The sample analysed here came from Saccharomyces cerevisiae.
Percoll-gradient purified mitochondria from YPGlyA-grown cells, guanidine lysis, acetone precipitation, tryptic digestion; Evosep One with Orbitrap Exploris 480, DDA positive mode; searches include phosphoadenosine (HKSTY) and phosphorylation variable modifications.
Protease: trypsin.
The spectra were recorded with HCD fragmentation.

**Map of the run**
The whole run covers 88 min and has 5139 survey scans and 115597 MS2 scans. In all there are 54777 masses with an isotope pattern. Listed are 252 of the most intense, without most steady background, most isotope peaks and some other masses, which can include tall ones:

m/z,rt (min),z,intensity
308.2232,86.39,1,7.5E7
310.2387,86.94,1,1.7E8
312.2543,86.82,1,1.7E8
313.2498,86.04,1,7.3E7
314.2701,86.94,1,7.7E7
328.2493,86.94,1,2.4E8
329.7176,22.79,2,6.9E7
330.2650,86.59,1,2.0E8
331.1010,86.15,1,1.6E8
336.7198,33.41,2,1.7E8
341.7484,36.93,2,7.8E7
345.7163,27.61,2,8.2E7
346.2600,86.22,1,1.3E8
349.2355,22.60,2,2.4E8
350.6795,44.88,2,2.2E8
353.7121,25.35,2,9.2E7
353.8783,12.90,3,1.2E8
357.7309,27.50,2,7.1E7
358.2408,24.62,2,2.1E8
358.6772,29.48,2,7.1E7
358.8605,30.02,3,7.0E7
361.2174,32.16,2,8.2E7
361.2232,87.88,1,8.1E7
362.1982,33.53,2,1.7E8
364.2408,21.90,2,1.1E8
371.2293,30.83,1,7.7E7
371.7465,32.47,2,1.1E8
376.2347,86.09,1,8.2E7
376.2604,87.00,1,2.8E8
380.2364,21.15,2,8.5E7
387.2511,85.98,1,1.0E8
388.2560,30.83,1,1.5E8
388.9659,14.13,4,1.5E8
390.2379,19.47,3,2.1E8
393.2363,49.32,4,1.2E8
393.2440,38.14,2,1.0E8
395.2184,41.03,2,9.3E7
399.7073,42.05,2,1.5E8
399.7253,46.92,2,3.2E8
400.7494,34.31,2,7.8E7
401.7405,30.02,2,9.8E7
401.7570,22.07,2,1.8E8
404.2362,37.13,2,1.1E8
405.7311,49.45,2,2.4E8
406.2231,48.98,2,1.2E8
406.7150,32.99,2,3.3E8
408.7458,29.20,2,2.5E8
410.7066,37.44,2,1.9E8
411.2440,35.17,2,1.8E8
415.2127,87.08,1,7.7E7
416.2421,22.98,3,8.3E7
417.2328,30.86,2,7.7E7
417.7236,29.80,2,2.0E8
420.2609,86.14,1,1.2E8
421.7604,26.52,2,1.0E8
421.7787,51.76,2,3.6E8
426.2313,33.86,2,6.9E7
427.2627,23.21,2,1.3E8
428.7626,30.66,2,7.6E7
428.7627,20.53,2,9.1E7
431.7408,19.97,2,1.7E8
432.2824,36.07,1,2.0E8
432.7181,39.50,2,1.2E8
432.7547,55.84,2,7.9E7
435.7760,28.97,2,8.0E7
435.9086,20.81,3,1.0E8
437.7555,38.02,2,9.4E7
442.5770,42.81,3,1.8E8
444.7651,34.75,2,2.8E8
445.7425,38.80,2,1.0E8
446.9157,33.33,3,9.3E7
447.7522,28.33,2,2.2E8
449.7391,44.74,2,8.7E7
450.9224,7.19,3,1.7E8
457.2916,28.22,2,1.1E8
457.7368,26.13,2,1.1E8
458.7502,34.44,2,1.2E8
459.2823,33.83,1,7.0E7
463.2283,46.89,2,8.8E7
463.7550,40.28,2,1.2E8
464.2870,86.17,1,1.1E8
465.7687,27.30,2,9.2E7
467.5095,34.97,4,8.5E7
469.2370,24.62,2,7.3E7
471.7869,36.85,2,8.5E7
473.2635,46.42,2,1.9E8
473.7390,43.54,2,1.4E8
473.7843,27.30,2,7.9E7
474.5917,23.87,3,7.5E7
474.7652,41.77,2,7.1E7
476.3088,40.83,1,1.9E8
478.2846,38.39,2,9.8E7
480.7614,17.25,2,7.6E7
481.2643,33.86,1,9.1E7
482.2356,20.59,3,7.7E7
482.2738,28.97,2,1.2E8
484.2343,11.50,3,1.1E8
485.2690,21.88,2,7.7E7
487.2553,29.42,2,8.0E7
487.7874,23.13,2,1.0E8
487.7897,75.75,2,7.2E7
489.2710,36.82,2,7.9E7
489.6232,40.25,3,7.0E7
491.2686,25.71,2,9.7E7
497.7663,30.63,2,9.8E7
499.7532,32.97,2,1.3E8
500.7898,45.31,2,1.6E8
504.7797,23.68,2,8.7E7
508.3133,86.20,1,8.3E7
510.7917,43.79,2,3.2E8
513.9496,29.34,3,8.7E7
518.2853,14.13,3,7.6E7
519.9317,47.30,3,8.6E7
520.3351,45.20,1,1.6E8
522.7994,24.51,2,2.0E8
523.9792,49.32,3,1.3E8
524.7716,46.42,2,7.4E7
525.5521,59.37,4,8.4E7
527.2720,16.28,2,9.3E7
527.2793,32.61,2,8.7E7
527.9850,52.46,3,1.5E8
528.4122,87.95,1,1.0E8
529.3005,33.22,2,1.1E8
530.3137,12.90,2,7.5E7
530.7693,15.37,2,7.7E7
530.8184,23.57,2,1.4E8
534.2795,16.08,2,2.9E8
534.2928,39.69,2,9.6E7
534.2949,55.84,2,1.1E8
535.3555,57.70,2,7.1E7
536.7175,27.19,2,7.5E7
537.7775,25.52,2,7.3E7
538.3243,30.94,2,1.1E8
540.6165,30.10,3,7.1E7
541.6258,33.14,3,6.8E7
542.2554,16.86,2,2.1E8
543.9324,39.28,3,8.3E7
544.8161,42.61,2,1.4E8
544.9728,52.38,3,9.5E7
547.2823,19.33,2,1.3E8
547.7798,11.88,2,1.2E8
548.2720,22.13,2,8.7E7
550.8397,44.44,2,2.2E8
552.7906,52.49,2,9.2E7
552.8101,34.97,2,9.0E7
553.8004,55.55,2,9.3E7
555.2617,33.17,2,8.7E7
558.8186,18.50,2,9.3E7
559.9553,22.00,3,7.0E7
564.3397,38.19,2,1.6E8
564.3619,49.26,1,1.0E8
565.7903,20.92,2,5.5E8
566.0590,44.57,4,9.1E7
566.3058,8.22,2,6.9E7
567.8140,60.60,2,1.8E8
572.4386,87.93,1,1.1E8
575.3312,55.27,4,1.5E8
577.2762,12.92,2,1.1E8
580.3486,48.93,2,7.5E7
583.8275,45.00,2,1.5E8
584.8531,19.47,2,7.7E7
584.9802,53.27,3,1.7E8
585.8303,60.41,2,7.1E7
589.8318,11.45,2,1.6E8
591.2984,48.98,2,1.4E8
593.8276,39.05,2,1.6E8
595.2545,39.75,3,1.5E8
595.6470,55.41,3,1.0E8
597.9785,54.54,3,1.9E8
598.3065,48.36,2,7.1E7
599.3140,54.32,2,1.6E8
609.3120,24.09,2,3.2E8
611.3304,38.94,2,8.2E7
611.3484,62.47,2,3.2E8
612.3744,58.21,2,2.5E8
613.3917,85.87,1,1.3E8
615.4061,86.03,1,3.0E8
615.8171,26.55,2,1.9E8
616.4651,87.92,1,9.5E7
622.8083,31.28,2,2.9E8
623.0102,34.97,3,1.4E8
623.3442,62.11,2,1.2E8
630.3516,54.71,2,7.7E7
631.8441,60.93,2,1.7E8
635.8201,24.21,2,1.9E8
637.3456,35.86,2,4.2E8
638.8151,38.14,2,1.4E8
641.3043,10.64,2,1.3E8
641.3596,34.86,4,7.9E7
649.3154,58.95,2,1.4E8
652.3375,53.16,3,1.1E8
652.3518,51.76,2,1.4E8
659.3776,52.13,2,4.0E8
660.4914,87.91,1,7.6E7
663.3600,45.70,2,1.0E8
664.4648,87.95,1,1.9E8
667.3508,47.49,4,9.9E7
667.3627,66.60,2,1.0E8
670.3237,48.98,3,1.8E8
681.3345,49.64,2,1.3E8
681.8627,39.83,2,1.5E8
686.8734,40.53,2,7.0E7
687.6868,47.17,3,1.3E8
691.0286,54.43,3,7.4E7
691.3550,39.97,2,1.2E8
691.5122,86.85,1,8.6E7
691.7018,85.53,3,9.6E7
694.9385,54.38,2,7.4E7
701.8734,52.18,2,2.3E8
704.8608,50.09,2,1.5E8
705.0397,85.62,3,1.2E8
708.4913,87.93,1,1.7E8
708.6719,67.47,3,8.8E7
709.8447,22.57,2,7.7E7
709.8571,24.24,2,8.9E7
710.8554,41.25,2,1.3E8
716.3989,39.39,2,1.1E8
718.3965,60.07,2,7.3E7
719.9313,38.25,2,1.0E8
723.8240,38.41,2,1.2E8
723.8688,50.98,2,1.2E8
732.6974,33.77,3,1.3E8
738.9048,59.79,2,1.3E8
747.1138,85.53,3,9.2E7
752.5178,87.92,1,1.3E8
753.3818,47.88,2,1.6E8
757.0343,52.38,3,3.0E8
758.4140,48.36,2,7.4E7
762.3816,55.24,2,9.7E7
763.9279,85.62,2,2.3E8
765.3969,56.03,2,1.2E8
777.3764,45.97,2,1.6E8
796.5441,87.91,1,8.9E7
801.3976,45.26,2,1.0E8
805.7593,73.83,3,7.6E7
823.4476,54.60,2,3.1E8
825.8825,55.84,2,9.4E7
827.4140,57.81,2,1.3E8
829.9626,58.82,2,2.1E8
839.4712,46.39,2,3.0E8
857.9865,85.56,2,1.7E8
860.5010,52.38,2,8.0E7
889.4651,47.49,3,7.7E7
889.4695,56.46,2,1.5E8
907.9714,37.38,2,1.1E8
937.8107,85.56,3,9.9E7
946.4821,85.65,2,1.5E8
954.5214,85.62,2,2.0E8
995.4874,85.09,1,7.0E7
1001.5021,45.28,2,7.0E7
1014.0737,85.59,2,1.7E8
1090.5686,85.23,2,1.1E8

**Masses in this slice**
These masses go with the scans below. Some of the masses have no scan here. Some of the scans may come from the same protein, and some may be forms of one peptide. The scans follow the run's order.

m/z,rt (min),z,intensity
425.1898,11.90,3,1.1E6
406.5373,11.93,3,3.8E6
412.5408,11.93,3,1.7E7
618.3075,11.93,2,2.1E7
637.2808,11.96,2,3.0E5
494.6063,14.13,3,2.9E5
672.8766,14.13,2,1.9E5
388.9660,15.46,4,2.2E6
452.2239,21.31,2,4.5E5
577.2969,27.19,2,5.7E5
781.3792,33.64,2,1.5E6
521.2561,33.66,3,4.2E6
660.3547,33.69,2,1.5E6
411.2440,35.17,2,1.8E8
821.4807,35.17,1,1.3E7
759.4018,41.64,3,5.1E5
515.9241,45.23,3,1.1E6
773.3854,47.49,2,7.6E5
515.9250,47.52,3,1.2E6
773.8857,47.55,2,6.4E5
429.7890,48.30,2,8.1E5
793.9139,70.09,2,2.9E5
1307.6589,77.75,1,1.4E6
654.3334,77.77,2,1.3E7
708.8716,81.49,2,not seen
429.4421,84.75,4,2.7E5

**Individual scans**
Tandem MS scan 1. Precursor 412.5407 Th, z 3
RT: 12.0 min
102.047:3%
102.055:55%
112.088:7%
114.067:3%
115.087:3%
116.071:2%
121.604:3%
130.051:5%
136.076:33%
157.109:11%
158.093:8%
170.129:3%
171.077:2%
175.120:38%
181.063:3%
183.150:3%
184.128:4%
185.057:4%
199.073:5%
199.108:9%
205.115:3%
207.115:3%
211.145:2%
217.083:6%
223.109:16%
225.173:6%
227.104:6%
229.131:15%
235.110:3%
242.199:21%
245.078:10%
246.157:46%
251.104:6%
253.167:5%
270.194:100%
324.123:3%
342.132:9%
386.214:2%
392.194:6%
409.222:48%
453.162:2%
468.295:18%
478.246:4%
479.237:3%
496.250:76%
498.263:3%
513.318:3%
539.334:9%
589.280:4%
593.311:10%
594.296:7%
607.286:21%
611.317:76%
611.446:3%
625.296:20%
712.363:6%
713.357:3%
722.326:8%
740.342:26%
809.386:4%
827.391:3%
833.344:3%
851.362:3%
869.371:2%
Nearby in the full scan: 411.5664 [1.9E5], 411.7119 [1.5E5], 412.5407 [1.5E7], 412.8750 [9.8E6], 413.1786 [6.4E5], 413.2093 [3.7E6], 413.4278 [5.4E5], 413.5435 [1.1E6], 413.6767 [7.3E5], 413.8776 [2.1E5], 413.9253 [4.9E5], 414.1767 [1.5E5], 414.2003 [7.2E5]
Labelled peaks:
- 102.06: Imm-E
- 112.09: Imm-R-NH3
- 136.08: Imm-Y
- 157.11: y1-H2O+
- 158.09: y1-NH3+
- 175.12: y1+
- 183.15: internal LP-CO
- 184.13: b3++
- 199.07: internal ES-H2O
- 199.11: internal PE-CO
- 205.12: y3++
- 207.12: internal YA-CO
- 211.15: internal LP
- 217.08: internal ES
- 223.11: internal SY-CO
- 227.10: internal PE
- 229.13: y2-NH3+
- 235.11: internal YA
- 242.20: a2+
- 245.08: internal ED
- 246.16: y2+
- 251.10: internal SY
- 253.17: b2-NH3+
- 270.19: b2+
- 324.12: internal PED-H2O
- 342.13: internal PED
- 392.19: y3-NH3+
- 409.22: y3+
- 478.25: y4-H2O+
- 496.25: y4+
- 593.31: b5-H2O+
- 594.30: b5-NH3+
- 607.29: y5-H2O+
- 611.32: b5+
- 625.30: y5+
- 809.39: b7-H2O+
- 827.39: b7+
- 851.36: y7-H2O+
- 869.37: y7+
Ranking:
1. RLPEDESYAR 99%

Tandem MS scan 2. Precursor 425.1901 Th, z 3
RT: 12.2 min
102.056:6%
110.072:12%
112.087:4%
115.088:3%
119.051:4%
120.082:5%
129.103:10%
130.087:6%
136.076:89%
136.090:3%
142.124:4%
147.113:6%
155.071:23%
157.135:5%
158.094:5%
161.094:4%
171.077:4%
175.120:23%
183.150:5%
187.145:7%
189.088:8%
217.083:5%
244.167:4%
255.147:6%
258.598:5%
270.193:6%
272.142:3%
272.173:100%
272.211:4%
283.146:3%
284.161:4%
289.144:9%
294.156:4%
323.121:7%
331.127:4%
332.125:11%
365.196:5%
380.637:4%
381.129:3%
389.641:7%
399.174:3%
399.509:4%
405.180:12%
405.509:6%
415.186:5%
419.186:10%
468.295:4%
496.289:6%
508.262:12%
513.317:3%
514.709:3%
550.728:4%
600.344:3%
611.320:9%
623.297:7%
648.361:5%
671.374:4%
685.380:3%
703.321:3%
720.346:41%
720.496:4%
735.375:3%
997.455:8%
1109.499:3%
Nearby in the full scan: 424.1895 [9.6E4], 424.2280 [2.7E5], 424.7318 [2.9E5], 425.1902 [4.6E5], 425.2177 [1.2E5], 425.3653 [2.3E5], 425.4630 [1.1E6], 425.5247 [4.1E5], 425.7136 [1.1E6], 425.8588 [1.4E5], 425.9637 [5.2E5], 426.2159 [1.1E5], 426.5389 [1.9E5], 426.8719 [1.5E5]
Compared with scan 1, this peptide measures about 37.95 Da heavier. Shared peaks include scan 1's b2+, b5+ and y1+.
Labelled peaks:
- 102.06: Imm-E
- 112.09: Imm-R-NH3
- 136.08: Imm-Y
- 158.09: y1-NH3+
- 175.12: y1+
- 270.19: b2+
- 323.12: y5-H2O++
- 332.13: y5++
- 380.64: y6-H2O++
- 381.13: y6-NH3++
- 389.64: y6++
- 419.19: parent-H2O+++
- 468.30: a4+
- 496.29: b4+
- 514.71: b8++
- 611.32: b5+
Ranking:
1. RLPEDESYAR with a calcium ion in place of two protons (+37.947 Da) (unlocalised) 90%

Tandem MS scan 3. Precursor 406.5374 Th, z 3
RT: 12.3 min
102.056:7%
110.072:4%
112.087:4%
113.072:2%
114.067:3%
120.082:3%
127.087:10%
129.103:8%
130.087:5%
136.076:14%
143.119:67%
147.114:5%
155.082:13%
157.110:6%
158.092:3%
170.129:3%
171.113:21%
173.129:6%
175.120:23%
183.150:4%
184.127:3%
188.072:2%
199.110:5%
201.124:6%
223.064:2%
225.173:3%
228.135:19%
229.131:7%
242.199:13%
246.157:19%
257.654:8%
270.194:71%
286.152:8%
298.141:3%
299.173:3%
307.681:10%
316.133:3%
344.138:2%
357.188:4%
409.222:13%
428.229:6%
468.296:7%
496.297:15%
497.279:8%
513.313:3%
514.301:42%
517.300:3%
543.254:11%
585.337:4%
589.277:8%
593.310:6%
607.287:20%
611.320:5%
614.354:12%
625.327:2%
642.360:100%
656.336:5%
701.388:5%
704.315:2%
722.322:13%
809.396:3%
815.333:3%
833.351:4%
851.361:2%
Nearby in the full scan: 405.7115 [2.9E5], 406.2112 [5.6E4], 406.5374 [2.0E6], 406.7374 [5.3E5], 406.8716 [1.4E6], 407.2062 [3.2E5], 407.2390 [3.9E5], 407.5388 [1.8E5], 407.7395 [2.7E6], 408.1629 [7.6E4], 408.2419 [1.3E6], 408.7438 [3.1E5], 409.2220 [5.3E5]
Against scan 1, this peptide measures about 18.01 Da lighter. Shared peaks include that scan's b2+, b3++, b5+, y1+, y2+ and y3+. Moved by the same mass: that scan's y5+ to 607.29, y7+ to 851.36.
Labelled peaks:
- 102.06: Imm-E
- 112.09: Imm-R-NH3
- 127.09: b2-NH3++
- 136.08: Imm-Y
- 157.11: y1-H2O+
- 158.09: y1-NH3+
- 175.12: y1+
- 184.13: b3++
- 229.13: y2-NH3+
- 242.20: a2+
- 246.16: y2+
- 270.19: b2+
- 409.22: y3+
- 589.28: y5-H2O+
- 593.31: b5-H2O+
- 607.29: y5+
- 611.32: b5+
- 833.35: y7-H2O+
- 851.36: y7+
Ranking:
1. RLPEDE(-18.01)SYAR 60%
2. RLPEDES(-18.01)YAR 25%
Positional isomers that this scan does not fully resolve.

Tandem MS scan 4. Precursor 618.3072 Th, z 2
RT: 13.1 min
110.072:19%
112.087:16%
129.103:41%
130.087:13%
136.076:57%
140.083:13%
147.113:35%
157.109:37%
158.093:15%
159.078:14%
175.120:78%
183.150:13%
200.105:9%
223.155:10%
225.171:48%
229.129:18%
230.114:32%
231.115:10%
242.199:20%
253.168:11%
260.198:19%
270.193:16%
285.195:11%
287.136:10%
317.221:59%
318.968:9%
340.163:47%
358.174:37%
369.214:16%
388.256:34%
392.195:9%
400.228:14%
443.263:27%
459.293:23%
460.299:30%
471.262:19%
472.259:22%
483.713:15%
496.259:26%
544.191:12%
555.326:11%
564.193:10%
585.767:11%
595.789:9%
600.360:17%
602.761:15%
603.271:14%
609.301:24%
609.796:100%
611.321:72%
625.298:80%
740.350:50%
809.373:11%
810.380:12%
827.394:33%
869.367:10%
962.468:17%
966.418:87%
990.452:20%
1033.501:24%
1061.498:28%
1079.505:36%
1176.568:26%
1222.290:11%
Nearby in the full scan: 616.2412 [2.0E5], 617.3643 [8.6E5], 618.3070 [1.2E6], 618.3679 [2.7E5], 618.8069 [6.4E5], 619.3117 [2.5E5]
Same neutral mass as scan 1, in a different charge state. The peaks in common include that scan's b2+, b5+, b7+, y1+, y4+, y5+ and y7+.
Labelled peaks:
- 112.09: Imm-R-NH3
- 136.08: Imm-Y
- 157.11: y1-H2O+
- 158.09: y1-NH3+
- 175.12: y1+
- 229.13: y2-NH3+
- 242.20: a2+
- 253.17: b2-NH3+
- 270.19: b2+
- 392.20: y3-NH3+
- 483.71: y8++
- 496.26: y4+
- 609.30: parent-H2O++
- 609.80: parent-NH3++
- 611.32: b5+
- 625.30: y5+
- 740.35: b6+
- 809.37: b7-H2O+
- 810.38: b7-H2O+ M+1
- 827.39: b7+
- 869.37: y7+
- 962.47: a8+
- 966.42: y8+
- 990.45: b8+
- 1033.50: a9+
- 1061.50: b9+
- 1079.51: y9+
Ranking:
1. RLPEDESYAR 99%

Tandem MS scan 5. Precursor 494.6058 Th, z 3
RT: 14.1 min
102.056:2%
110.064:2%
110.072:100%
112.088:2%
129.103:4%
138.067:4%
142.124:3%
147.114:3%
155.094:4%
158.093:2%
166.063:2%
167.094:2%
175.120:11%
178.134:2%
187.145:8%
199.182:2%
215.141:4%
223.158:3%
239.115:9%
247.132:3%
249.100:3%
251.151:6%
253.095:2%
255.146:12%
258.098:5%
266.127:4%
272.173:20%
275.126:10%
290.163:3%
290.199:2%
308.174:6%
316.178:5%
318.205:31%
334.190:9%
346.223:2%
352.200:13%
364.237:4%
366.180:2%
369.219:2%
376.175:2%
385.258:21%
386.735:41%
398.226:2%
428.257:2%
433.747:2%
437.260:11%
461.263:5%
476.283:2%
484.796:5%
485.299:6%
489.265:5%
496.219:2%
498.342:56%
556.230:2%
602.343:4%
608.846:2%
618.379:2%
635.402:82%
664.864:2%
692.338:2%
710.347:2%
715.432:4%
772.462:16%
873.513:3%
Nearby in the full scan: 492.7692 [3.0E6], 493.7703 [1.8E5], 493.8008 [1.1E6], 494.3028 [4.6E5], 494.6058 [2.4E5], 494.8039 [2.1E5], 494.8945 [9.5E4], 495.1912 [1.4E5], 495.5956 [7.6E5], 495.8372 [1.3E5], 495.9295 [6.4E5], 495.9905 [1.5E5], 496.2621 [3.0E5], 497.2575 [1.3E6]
Labelled peaks:
- 102.06: Imm-E
- 110.07: Imm-H
- 112.09: Imm-R-NH3
- 158.09: y1-NH3+
- 175.12: y1+
- 187.15: internal LT-CO
- 215.14: internal LT
- 223.16: internal HL-CO
- 239.12: internal TH
- 247.13: internal HH-CO
- 249.10: b2-NH3+
- 251.15: internal HL
- 255.15: y2-NH3+
- 266.13: b2+
- 272.17: y2+
- 275.13: internal HH
- 318.21: y5++
- 334.19: internal LTH-H2O
- 352.20: internal LTH
- 364.24: internal HLL
- 376.18: internal THH
- 385.26: y3+
- 386.74: y6++
- 428.26: y7-H2O++
- 437.26: y7++
- 484.80: y8-H2O++
- 485.30: y8-H2O++ M+1
- 496.22: b4+
- 498.34: y4+
- 608.85: y10++
- 618.38: y5-NH3+
- 635.40: y5+
- 692.34: b6-H2O+
- 710.35: b6+
- 772.46: y6+
- 873.51: y7+
Ranking:
1. HQTELTHHLLPR 99%

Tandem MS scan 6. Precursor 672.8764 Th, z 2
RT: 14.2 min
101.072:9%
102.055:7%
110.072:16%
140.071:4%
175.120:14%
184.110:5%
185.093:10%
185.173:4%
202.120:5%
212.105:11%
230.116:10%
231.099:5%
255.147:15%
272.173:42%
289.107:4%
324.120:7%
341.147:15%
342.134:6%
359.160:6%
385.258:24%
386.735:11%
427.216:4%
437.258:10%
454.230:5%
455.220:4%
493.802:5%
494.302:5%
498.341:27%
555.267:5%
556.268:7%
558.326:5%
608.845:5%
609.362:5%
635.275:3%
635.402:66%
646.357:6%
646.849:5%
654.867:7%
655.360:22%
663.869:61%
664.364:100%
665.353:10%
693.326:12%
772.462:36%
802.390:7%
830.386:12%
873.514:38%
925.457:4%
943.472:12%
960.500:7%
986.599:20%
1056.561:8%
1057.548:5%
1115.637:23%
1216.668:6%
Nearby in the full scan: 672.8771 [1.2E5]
Relative to scan 5, this peptide measures about 137.06 Da lighter. The two peak together, so the shorter may have broken off the longer in the ion source. The peaks in common include that scan's y3+, y4+, y5+, y6+, y6++, y7+, y7++ and y10++. Shifted by that mass: that scan's b4+ to 359.16 (b3+ here).
Labelled peaks:
- 101.07: a1+
- 102.06: Imm-E
- 110.07: Imm-H
- 175.12: y1+
- 202.12: a2+
- 212.11: b2-H2O+
- 230.12: b2+
- 231.10: internal TE
- 255.15: y2-NH3+
- 272.17: y2+
- 341.15: b3-H2O+
- 342.13: b3-NH3+
- 359.16: b3+
- 385.26: y3+
- 386.74: y6++
- 437.26: y7++
- 454.23: b4-H2O+
- 455.22: b4-NH3+
- 493.80: y8++
- 494.30: y8++ M+1
- 498.34: y4+
- 556.27: b5-NH3+
- 558.33: y9++
- 608.85: y10++
- 635.40: y5+
- 663.87: parent-H2O++
- 664.36: parent-NH3++
- 693.33: b6-NH3+
- 772.46: y6+
- 830.39: b7-NH3+
- 873.51: y7+
- 943.47: b8-NH3+
- 960.50: b8+
- 986.60: y8+
- 1056.56: b9-NH3+
- 1115.64: y9+
- 1216.67: y10+
Ranking:
1. QTELTHHLLPR 99%

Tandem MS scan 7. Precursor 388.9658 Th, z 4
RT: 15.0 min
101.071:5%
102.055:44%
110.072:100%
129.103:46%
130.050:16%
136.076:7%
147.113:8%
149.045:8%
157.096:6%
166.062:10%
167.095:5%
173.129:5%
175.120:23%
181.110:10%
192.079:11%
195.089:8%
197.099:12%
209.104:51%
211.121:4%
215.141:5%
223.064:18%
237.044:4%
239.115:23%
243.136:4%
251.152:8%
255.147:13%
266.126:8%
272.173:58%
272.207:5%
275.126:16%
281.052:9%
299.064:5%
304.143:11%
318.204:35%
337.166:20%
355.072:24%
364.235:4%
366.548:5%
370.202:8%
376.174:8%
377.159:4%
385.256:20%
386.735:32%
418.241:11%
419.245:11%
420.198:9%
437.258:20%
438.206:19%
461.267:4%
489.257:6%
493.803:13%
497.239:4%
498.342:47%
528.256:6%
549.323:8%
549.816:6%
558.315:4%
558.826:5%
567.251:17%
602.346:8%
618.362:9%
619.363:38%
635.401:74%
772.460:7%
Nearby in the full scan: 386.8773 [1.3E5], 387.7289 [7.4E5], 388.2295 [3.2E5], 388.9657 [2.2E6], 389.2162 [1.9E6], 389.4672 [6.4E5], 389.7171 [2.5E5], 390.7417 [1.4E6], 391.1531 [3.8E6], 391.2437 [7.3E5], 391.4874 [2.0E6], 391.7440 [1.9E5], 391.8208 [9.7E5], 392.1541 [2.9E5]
Compared with scan 5, the neutral mass is about 71.04 Da heavier. Shared peaks include that scan's y2+, y3+, y4+, y5+, y5++, y6+, y6++ and y7++. Shifted by that mass: scan 5's b2+ to 337.17 (b3+ here), b4+ to 567.25 (b5+ here).
Labelled peaks:
- 101.07: Imm-Q
- 102.06: Imm-E
- 110.07: Imm-H
- 175.12: y1+
- 181.11: a2+
- 209.10: b2+
- 211.12: internal TH-CO
- 215.14: internal LT
- 239.12: internal TH
- 243.14: internal EL
- 251.15: internal HL
- 255.15: y2-NH3+
- 266.13: internal HQ
- 272.17: y2+
- 275.13: b5-H2O++
- 318.20: y5++
- 337.17: b3+
- 364.24: internal HLL
- 376.17: internal THH
- 385.26: y3+
- 386.74: y6++
- 420.20: b4-H2O+
- 437.26: y7++
- 438.21: b4+
- 489.26: internal LTHH
- 493.80: y8++
- 498.34: y4+
- 528.26: b9++
- 549.32: y9-H2O++
- 567.25: b5+
- 635.40: y5+
- 772.46: y6+
Ranking:
1. AHQTELTHHLLPR 99%

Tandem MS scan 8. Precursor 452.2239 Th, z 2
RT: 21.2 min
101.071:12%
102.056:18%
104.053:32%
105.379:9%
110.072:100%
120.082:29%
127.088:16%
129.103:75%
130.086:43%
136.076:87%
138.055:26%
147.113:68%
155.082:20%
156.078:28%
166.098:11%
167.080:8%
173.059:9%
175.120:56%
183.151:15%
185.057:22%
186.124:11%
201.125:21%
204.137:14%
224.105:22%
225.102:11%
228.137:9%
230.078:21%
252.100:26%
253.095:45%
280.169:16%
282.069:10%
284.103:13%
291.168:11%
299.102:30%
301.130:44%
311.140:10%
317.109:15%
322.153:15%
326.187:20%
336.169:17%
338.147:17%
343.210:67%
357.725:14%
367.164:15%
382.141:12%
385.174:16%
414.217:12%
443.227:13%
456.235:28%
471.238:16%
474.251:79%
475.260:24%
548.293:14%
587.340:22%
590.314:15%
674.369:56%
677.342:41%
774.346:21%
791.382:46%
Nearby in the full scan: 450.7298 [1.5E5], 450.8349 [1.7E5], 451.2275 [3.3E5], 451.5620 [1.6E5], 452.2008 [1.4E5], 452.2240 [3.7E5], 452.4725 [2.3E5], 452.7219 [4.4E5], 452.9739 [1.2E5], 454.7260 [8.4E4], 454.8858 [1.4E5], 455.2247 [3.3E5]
Labelled peaks:
- 104.05: Imm-M
- 175.12: y1+
- 230.08: b2+
- 299.10: b3-H2O+
- 317.11: b3+
- 326.19: y3-NH3+
- 343.21: y3+
- 474.25: y4+
- 587.34: y5+
- 674.37: y6+
Ranking:
1. DNSLMPAR 99%

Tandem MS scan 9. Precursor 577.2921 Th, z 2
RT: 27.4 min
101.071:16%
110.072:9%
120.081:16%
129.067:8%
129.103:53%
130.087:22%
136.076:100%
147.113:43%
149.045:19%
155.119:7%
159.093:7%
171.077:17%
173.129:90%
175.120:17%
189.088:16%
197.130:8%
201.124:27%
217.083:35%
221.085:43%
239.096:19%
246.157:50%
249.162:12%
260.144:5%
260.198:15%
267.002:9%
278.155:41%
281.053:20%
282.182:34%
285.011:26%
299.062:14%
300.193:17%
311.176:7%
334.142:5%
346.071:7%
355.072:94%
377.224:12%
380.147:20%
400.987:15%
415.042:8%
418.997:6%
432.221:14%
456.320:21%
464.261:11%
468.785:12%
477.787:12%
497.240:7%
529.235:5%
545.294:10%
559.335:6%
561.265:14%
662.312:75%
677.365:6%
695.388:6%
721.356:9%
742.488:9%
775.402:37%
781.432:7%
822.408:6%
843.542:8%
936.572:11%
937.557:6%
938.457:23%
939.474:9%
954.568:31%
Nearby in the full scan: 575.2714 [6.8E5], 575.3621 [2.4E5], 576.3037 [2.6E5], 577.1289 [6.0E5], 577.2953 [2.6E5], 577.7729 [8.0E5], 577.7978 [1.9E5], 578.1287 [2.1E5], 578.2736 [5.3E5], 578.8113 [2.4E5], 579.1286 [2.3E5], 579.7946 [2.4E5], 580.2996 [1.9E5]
Labelled peaks: none made
Ranking: no reliable match
Several fragments fit a peptide of similar m/z: TDYLTEADAR (2+, m/z 577.77): y1+ 175.12, b2+ 217.08, y2+ 246.16, b3+ 380.15, y4+ 432.22, y5+ 561.27, y6+ 662.31, y8+ 938.46

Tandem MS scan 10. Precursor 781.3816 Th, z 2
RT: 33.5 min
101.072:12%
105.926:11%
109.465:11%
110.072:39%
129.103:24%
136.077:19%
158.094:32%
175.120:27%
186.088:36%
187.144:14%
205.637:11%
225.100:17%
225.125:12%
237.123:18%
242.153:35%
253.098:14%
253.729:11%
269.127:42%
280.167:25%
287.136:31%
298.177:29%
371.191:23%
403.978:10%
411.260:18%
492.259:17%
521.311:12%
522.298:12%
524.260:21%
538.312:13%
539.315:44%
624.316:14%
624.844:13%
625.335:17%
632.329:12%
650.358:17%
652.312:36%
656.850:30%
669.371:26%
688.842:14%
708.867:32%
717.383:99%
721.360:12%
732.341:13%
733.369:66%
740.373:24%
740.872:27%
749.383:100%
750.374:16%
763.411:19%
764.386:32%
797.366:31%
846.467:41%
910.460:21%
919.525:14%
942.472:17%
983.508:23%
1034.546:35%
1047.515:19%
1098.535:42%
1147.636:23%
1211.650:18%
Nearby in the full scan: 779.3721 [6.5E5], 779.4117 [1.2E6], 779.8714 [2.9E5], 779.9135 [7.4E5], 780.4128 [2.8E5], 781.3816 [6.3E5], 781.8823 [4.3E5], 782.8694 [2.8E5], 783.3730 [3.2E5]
Labelled peaks:
- 110.07: Imm-H
- 158.09: a2+
- 175.12: y1+
- 186.09: b2+
- 269.13: b3-H2O+
- 287.14: b3+
- 492.26: y8-CH4SO++
- 524.26: y8++
- 624.32: a6+
- 652.31: b6+
- 688.84: y11++
- 733.37: y6-CH4SO+
- 749.38: parent-CH4SO++
- 797.37: y6+
- 910.46: y7+
- 1047.52: y8+
Ranking:
1. NATLDHITNM(+15.99)IM(+15.99)R 99%

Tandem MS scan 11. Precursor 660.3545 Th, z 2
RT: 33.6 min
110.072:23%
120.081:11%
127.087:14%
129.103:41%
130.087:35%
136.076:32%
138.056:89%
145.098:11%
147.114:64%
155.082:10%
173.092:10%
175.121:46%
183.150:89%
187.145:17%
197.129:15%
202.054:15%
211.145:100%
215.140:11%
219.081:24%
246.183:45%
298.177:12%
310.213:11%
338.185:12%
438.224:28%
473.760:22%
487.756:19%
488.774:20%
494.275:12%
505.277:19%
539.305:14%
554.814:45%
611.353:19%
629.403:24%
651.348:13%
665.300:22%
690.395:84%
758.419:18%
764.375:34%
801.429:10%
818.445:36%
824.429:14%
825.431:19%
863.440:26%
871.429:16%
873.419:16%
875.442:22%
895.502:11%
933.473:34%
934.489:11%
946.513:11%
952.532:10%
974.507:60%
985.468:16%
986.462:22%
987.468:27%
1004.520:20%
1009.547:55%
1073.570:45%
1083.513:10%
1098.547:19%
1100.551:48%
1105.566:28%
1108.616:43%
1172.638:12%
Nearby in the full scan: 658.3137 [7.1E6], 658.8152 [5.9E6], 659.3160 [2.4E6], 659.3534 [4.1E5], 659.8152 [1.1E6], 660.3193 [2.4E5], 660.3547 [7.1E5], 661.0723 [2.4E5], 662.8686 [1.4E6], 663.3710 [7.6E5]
Labelled peaks:
- 120.08: Imm-F
- 175.12: y1+
- 187.15: a2+
- 197.13: b2-H2O+
- 215.14: b2+
- 298.18: b3-H2O+
- 651.35: parent-H2O++
- 690.40: y6+
- 801.43: y7-NH3+
- 818.45: y7+
- 933.47: y8+
- 1004.52: y9+
- 1105.57: y10+
Ranking:
1. LTTADQPTFAVR 99%

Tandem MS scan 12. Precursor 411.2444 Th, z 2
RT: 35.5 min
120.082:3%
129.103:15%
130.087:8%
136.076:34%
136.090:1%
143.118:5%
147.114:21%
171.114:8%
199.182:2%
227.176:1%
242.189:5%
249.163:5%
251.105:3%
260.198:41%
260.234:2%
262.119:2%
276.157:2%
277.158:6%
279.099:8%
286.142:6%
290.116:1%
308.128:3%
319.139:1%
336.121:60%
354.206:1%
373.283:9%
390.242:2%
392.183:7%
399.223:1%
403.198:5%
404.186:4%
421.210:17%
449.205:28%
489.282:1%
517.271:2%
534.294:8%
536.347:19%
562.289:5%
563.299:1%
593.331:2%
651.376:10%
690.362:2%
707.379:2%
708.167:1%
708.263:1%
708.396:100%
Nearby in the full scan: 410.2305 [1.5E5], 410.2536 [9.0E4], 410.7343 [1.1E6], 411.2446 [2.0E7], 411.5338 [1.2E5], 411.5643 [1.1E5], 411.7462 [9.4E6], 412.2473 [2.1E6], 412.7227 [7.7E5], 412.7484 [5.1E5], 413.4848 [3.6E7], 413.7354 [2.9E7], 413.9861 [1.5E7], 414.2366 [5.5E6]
Labelled peaks:
- 129.10: y1-H2O+
- 130.09: y1-NH3+
- 136.08: Imm-Y
- 143.12: a2+
- 147.11: y1+
- 171.11: b2+
- 199.18: internal IL-CO
- 227.18: internal IL
- 242.19: y2-H2O+
- 249.16: internal YI-CO
- 251.11: internal DY-CO
- 260.20: y2+
- 277.16: internal YI
- 279.10: internal DY
- 286.14: b3+
- 336.12: internal GDY
- 373.28: y3+
- 390.24: internal YIL
- 392.18: internal DYI
- 421.21: a4+
- 449.21: b4+
- 534.29: a5+
- 536.35: y4+
- 562.29: b5+
- 651.38: y5+
- 708.40: y6+
Ranking:
1. IGDYILK 99%

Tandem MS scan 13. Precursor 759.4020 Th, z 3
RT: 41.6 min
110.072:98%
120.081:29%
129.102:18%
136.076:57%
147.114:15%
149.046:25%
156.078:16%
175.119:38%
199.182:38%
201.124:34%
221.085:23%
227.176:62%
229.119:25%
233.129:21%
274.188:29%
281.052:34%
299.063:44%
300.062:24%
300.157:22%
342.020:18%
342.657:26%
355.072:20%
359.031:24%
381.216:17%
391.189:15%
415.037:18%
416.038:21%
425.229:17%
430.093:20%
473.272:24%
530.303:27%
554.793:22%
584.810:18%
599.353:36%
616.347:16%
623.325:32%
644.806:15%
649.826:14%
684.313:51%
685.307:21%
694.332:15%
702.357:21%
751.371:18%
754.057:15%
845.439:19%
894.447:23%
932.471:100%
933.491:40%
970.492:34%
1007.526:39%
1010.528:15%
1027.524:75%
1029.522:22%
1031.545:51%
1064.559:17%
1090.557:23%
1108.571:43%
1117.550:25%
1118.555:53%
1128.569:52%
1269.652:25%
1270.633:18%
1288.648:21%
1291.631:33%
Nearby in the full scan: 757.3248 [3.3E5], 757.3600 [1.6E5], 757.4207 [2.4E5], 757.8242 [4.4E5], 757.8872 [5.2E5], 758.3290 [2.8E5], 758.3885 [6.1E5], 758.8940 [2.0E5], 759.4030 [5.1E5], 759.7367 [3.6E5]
Labelled peaks:
- 110.07: Imm-H
- 175.12: y1+
- 342.66: b6++
- 391.19: b7++
- 530.30: y4+
- 554.79: b10++
- 584.81: y10++
- 623.33: b11++
- 684.31: b6+
- 751.37: b14-NH3++
- 845.44: y7+
- 894.45: b8+
- 932.47: y8+
- 1007.53: b9+
- 1031.55: y9+
- 1090.56: b10-H2O+
- 1108.57: b10+
- 1269.65: y11+
Ranking:
1. NRPSDNPLITHVSSIDQLNR 99%

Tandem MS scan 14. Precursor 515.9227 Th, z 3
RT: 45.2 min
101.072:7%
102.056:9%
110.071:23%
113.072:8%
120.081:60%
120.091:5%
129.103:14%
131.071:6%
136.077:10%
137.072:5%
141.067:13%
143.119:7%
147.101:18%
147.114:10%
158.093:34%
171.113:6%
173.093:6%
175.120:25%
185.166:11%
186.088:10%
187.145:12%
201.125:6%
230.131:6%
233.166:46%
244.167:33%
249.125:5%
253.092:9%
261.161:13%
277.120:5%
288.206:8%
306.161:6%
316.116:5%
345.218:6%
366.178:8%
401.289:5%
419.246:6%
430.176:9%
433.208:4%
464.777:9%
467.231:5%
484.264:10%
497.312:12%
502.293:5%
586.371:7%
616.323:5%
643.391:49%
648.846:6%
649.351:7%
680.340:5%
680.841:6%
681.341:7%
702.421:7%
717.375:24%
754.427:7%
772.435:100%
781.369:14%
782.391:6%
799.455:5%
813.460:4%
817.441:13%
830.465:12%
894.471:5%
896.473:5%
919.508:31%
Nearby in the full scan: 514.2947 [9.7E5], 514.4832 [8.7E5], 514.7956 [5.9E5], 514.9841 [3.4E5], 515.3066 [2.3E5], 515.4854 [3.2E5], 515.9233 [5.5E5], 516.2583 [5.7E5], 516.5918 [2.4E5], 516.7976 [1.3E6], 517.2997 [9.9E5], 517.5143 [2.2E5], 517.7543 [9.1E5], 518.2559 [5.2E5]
Against scan 10, this peptide measures about 16.00 Da lighter. Shared peaks include that scan's b2+ and y1+. Moved by the same mass, divided by the ion's charge: scan 10's y6+ to 781.37, y11++ to 680.84.
Labelled peaks:
- 110.07: Imm-H
- 158.09: a2+
- 175.12: y1+
- 186.09: b2+
- 306.16: y2+
- 419.25: y3+
- 616.32: y5-CH4SO+
- 648.85: y11-CH4SO++
- 649.35: y11-CH4SO++ M+1
- 680.84: y11++
- 681.34: y11++ M+1
- 717.38: y6-CH4SO+
- 781.37: y6+
Ranking:
1. NATLDHITNM(+15.99)IMR 99%

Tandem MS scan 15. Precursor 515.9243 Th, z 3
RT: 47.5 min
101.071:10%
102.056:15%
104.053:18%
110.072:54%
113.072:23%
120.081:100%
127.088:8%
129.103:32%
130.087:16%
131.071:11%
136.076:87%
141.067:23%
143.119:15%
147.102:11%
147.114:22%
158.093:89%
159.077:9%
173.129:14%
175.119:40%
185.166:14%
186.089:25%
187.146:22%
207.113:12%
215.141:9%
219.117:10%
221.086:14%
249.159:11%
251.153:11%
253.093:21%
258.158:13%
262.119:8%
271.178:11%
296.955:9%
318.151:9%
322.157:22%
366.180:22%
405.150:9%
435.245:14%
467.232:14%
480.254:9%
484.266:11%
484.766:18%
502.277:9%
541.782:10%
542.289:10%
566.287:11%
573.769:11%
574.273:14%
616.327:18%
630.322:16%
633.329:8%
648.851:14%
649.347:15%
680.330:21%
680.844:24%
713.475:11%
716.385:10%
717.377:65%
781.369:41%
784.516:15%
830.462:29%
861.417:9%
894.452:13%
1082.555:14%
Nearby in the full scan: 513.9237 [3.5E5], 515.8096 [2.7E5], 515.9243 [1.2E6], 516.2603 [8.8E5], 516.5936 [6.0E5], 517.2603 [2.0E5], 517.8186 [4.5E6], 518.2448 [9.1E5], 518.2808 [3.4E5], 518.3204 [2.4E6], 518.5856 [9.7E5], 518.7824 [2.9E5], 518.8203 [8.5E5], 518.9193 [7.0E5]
Same precursor as scan 14, but 2 min later. A modification may sit on another residue here, which would move the fragments between the two sites. Recurring here: scan 14's b2+, y1+, y6+ and y11++.
Labelled peaks:
- 104.05: Imm-M
- 110.07: Imm-H
- 158.09: a2+
- 175.12: y1+
- 186.09: b2+
- 258.16: y2-CH4SO+
- 318.15: b6-NH3++
- 322.16: y2+
- 366.18: internal LDH
- 435.25: y3+
- 467.23: internal TLDH
- 541.78: y9-CH4SO++
- 542.29: y9-CH4SO++ M+1
- 566.29: y4+
- 573.77: y9++
- 574.27: y9++ M+1
- 616.33: y5-CH4SO+
- 630.32: y10++
- 680.33: y5+
- 680.84: y11++
- 717.38: y6-CH4SO+
- 781.37: y6+
- 830.46: y7-CH4SO+
- 894.45: y7+
- 1082.56: y9-CH4SO+
Ranking:
1. NATLDHITNMIM(+15.99)R 98%

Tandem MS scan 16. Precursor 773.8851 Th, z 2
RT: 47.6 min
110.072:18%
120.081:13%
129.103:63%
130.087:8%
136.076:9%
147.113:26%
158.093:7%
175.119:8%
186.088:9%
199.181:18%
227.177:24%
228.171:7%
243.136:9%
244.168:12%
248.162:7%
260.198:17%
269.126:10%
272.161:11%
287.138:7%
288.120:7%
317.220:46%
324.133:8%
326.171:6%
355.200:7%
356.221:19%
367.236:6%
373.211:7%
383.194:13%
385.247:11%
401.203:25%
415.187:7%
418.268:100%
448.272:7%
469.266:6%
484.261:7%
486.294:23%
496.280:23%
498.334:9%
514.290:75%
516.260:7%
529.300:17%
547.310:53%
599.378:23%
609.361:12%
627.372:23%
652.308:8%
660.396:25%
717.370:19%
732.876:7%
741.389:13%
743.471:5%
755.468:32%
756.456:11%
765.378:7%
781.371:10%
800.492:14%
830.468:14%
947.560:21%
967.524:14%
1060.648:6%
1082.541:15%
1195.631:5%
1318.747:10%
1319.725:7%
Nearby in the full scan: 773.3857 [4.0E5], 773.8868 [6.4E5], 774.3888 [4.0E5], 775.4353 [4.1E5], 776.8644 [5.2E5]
Labelled peaks:
- 110.07: Imm-H
- 158.09: a2+
- 175.12: y1+
- 186.09: b2+
- 269.13: b3-H2O+
- 287.14: b3+
- 383.19: b7++
- 484.26: y8-CH4SO++
- 516.26: y8++
- 652.31: b6+
- 717.37: y6-CH4SO+
- 765.38: b7+
- 781.37: y6+
- 1082.54: y9-CH4SO+
- 1195.63: y10-CH4SO+
Ranking:
1. NATLDHITNM(+15.99)IMR selected as M+1 40%
2. NATLDHITNMIM(+15.99)R selected as M+1 25%
Positional isomers that this scan does not fully resolve.

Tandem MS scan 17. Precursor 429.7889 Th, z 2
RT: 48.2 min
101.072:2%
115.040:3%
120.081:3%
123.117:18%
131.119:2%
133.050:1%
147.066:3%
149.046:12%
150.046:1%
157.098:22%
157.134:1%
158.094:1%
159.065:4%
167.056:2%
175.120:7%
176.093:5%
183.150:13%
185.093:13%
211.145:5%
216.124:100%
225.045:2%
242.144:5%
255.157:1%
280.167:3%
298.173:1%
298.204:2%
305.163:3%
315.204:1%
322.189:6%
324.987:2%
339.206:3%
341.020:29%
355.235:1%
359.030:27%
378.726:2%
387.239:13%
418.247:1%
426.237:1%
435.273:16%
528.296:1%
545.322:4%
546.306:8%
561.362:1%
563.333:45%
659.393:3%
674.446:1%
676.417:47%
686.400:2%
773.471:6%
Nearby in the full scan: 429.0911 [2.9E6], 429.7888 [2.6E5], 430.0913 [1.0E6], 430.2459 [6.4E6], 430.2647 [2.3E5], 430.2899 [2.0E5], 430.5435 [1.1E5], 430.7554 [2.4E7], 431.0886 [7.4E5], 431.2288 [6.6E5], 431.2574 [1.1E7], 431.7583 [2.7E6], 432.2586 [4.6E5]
Labelled peaks:
- 157.13: a2+
- 561.36: y5+
- 674.45: y6+
Ranking:
1. IAILTSLK 90%

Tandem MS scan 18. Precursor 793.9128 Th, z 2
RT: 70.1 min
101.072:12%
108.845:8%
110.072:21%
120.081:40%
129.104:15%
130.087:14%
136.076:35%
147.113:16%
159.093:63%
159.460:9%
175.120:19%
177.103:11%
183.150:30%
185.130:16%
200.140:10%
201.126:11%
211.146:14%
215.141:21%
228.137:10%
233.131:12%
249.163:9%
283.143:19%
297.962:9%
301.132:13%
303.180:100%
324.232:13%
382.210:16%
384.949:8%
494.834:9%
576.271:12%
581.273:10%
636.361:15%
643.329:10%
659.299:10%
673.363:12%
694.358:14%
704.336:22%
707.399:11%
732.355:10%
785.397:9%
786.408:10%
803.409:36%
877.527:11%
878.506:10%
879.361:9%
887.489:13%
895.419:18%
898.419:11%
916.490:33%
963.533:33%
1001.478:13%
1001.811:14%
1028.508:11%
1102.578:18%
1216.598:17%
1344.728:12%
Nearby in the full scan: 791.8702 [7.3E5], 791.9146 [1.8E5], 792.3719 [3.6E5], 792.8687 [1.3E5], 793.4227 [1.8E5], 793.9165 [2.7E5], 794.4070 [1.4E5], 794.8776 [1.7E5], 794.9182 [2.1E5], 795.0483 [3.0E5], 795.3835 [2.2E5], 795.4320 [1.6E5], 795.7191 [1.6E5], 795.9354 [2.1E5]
Labelled peaks:
- 101.07: Imm-Q
- 159.09: Imm-W
- 175.12: y1+
- 185.13: b2+
- 303.18: y2+
- 576.27: y5+
- 704.34: y6+
- 785.40: parent-NH3++
- 803.41: y7+
- 916.49: y8+
- 1102.58: y9+
Ranking:
1. IAWNWIVQSAN(+0.98)QR 98%

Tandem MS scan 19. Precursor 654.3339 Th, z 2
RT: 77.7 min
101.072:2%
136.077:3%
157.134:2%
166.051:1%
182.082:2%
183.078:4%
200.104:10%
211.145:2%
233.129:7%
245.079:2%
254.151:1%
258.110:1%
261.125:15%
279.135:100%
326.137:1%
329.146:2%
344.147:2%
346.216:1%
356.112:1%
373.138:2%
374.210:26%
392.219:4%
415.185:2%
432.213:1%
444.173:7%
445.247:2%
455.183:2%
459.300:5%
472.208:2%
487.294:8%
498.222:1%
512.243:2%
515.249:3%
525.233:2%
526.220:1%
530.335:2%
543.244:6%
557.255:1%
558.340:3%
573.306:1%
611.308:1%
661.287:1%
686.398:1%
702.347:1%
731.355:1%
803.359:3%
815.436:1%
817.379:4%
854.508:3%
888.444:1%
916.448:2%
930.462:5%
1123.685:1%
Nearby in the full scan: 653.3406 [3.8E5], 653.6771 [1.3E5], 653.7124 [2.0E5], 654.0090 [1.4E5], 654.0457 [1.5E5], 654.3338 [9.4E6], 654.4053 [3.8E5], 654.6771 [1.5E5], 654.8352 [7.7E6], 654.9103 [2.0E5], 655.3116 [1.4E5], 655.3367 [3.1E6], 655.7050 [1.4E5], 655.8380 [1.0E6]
Labelled peaks:
- 101.07: Imm-Q
- 136.08: Imm-Y
- 182.08: y1+
- 183.08: b2-NH3+
- 200.10: b2+
- 211.15: internal LP
- 245.08: internal ED
- 258.11: internal QE
- 261.13: y2-H2O+
- 279.14: y2+
- 326.14: internal EDV-H2O
- 329.15: b3+
- 344.15: internal EDV
- 373.14: internal QED
- 374.21: y3-H2O+
- 392.22: y3+
- 444.17: b4+
- 472.21: internal QEDV
- 487.29: y4-H2O+
- 515.25: a5+
- 525.23: b5-H2O+
- 526.22: b5-NH3+
- 543.24: b5+
- 803.36: b7+
- 916.45: b8+
Ranking:
1. AQEDVPYLLPY 99%

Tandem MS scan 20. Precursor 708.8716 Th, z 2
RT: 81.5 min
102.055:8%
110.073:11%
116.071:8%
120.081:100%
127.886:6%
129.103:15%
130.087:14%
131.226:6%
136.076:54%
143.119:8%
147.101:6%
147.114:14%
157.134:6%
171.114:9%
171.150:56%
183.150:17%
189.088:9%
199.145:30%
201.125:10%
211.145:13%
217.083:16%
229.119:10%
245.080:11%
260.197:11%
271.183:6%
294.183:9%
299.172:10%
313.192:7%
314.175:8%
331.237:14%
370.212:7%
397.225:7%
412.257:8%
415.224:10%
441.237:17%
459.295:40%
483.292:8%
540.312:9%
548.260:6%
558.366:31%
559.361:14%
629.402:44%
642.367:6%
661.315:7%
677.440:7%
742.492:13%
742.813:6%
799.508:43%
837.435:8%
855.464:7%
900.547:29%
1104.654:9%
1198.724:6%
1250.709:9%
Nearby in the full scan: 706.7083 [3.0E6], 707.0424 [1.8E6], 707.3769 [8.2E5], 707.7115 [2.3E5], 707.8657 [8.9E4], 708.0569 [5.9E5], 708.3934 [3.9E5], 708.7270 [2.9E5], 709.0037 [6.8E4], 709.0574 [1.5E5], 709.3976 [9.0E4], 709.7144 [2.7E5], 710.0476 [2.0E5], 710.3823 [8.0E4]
Labelled peaks: none made
Ranking: not identified

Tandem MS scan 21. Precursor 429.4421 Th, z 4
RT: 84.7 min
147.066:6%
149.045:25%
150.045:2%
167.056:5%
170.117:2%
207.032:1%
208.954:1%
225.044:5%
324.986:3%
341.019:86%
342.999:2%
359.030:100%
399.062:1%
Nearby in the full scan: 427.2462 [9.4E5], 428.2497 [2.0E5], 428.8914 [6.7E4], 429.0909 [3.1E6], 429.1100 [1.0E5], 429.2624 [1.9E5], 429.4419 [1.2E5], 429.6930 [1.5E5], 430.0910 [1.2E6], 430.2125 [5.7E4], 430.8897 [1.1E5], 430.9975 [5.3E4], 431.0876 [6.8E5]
Labelled peaks: none made
Ranking: not identified

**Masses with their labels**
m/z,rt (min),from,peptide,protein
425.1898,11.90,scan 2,"RLPEDESYAR plus a calcium ion in place of two protons (+37.947 Da), site not determined",QCR7
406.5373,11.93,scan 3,RLPEDE(-18.01)SYAR (site uncertain),QCR7
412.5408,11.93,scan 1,RLPEDESYAR,QCR7
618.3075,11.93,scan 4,RLPEDESYAR,QCR7
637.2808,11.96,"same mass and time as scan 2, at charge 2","RLPEDESYAR and a calcium ion in place of two protons (+37.947 Da), position not fixed by the fragments",QCR7
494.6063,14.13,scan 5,HQTELTHHLLPR,QCR7
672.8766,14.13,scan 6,QTELTHHLLPR,QCR7
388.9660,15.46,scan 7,AHQTELTHHLLPR,QCR7
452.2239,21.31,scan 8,DNSLMPAR,MXR2
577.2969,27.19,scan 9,unknown,-
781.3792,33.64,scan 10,NATLDHITNM(+15.99)IM(+15.99)R,RSM7
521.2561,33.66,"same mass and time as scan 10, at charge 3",NATLDHITNM(+15.99)IM(+15.99)R,RSM7
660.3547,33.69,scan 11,LTTADQPTFAVR,SUA5
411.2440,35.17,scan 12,IGDYILK,QCR7
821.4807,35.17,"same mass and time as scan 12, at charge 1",IGDYILK,QCR7
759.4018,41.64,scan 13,NRPSDNPLITHVSSIDQLNR,SUA5
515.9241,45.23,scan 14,NATLDHITNM(+15.99)IMR,RSM7
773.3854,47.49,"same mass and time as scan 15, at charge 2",NATLDHITNMIM(+15.99)R,RSM7
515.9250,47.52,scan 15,NATLDHITNMIM(+15.99)R,RSM7
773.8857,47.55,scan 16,NATLDHITNM(+15.99)IMR selected as M+1 (only a guess),"RSM7, if the peptide is right"
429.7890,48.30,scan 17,IAILTSLK,SUA5
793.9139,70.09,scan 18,IAWNWIVQSAN(+0.98)QR,RSM7
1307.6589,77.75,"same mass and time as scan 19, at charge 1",AQEDVPYLLPY,QCR7
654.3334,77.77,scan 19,AQEDVPYLLPY,QCR7
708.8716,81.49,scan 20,unknown,-
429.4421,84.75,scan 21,unknown,-

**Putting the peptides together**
- Scans 1, 2, 3, 4, 5, 6, 7, 12 and 19: 6 peptides of Cytochrome b-c1 complex subunit 7, mitochondrial (QCR7, P00128). These scans cover residues 11-17, 62-71, 78-90 and 96-106 of its 127 residues.
- Scans 10, 14, 15 and 18: 2 peptides of Small ribosomal subunit protein uS7m (RSM7, P47150). These scans cover residues 111-123 and 191-203 of its 247 residues. Scan 16 may belong here too.
- Scans 11, 13 and 17: 3 peptides of Threonylcarbamoyl-AMP synthase (SUA5, P32579). These scans cover residues 94-113, 163-174 and 337-344 of its 426 residues.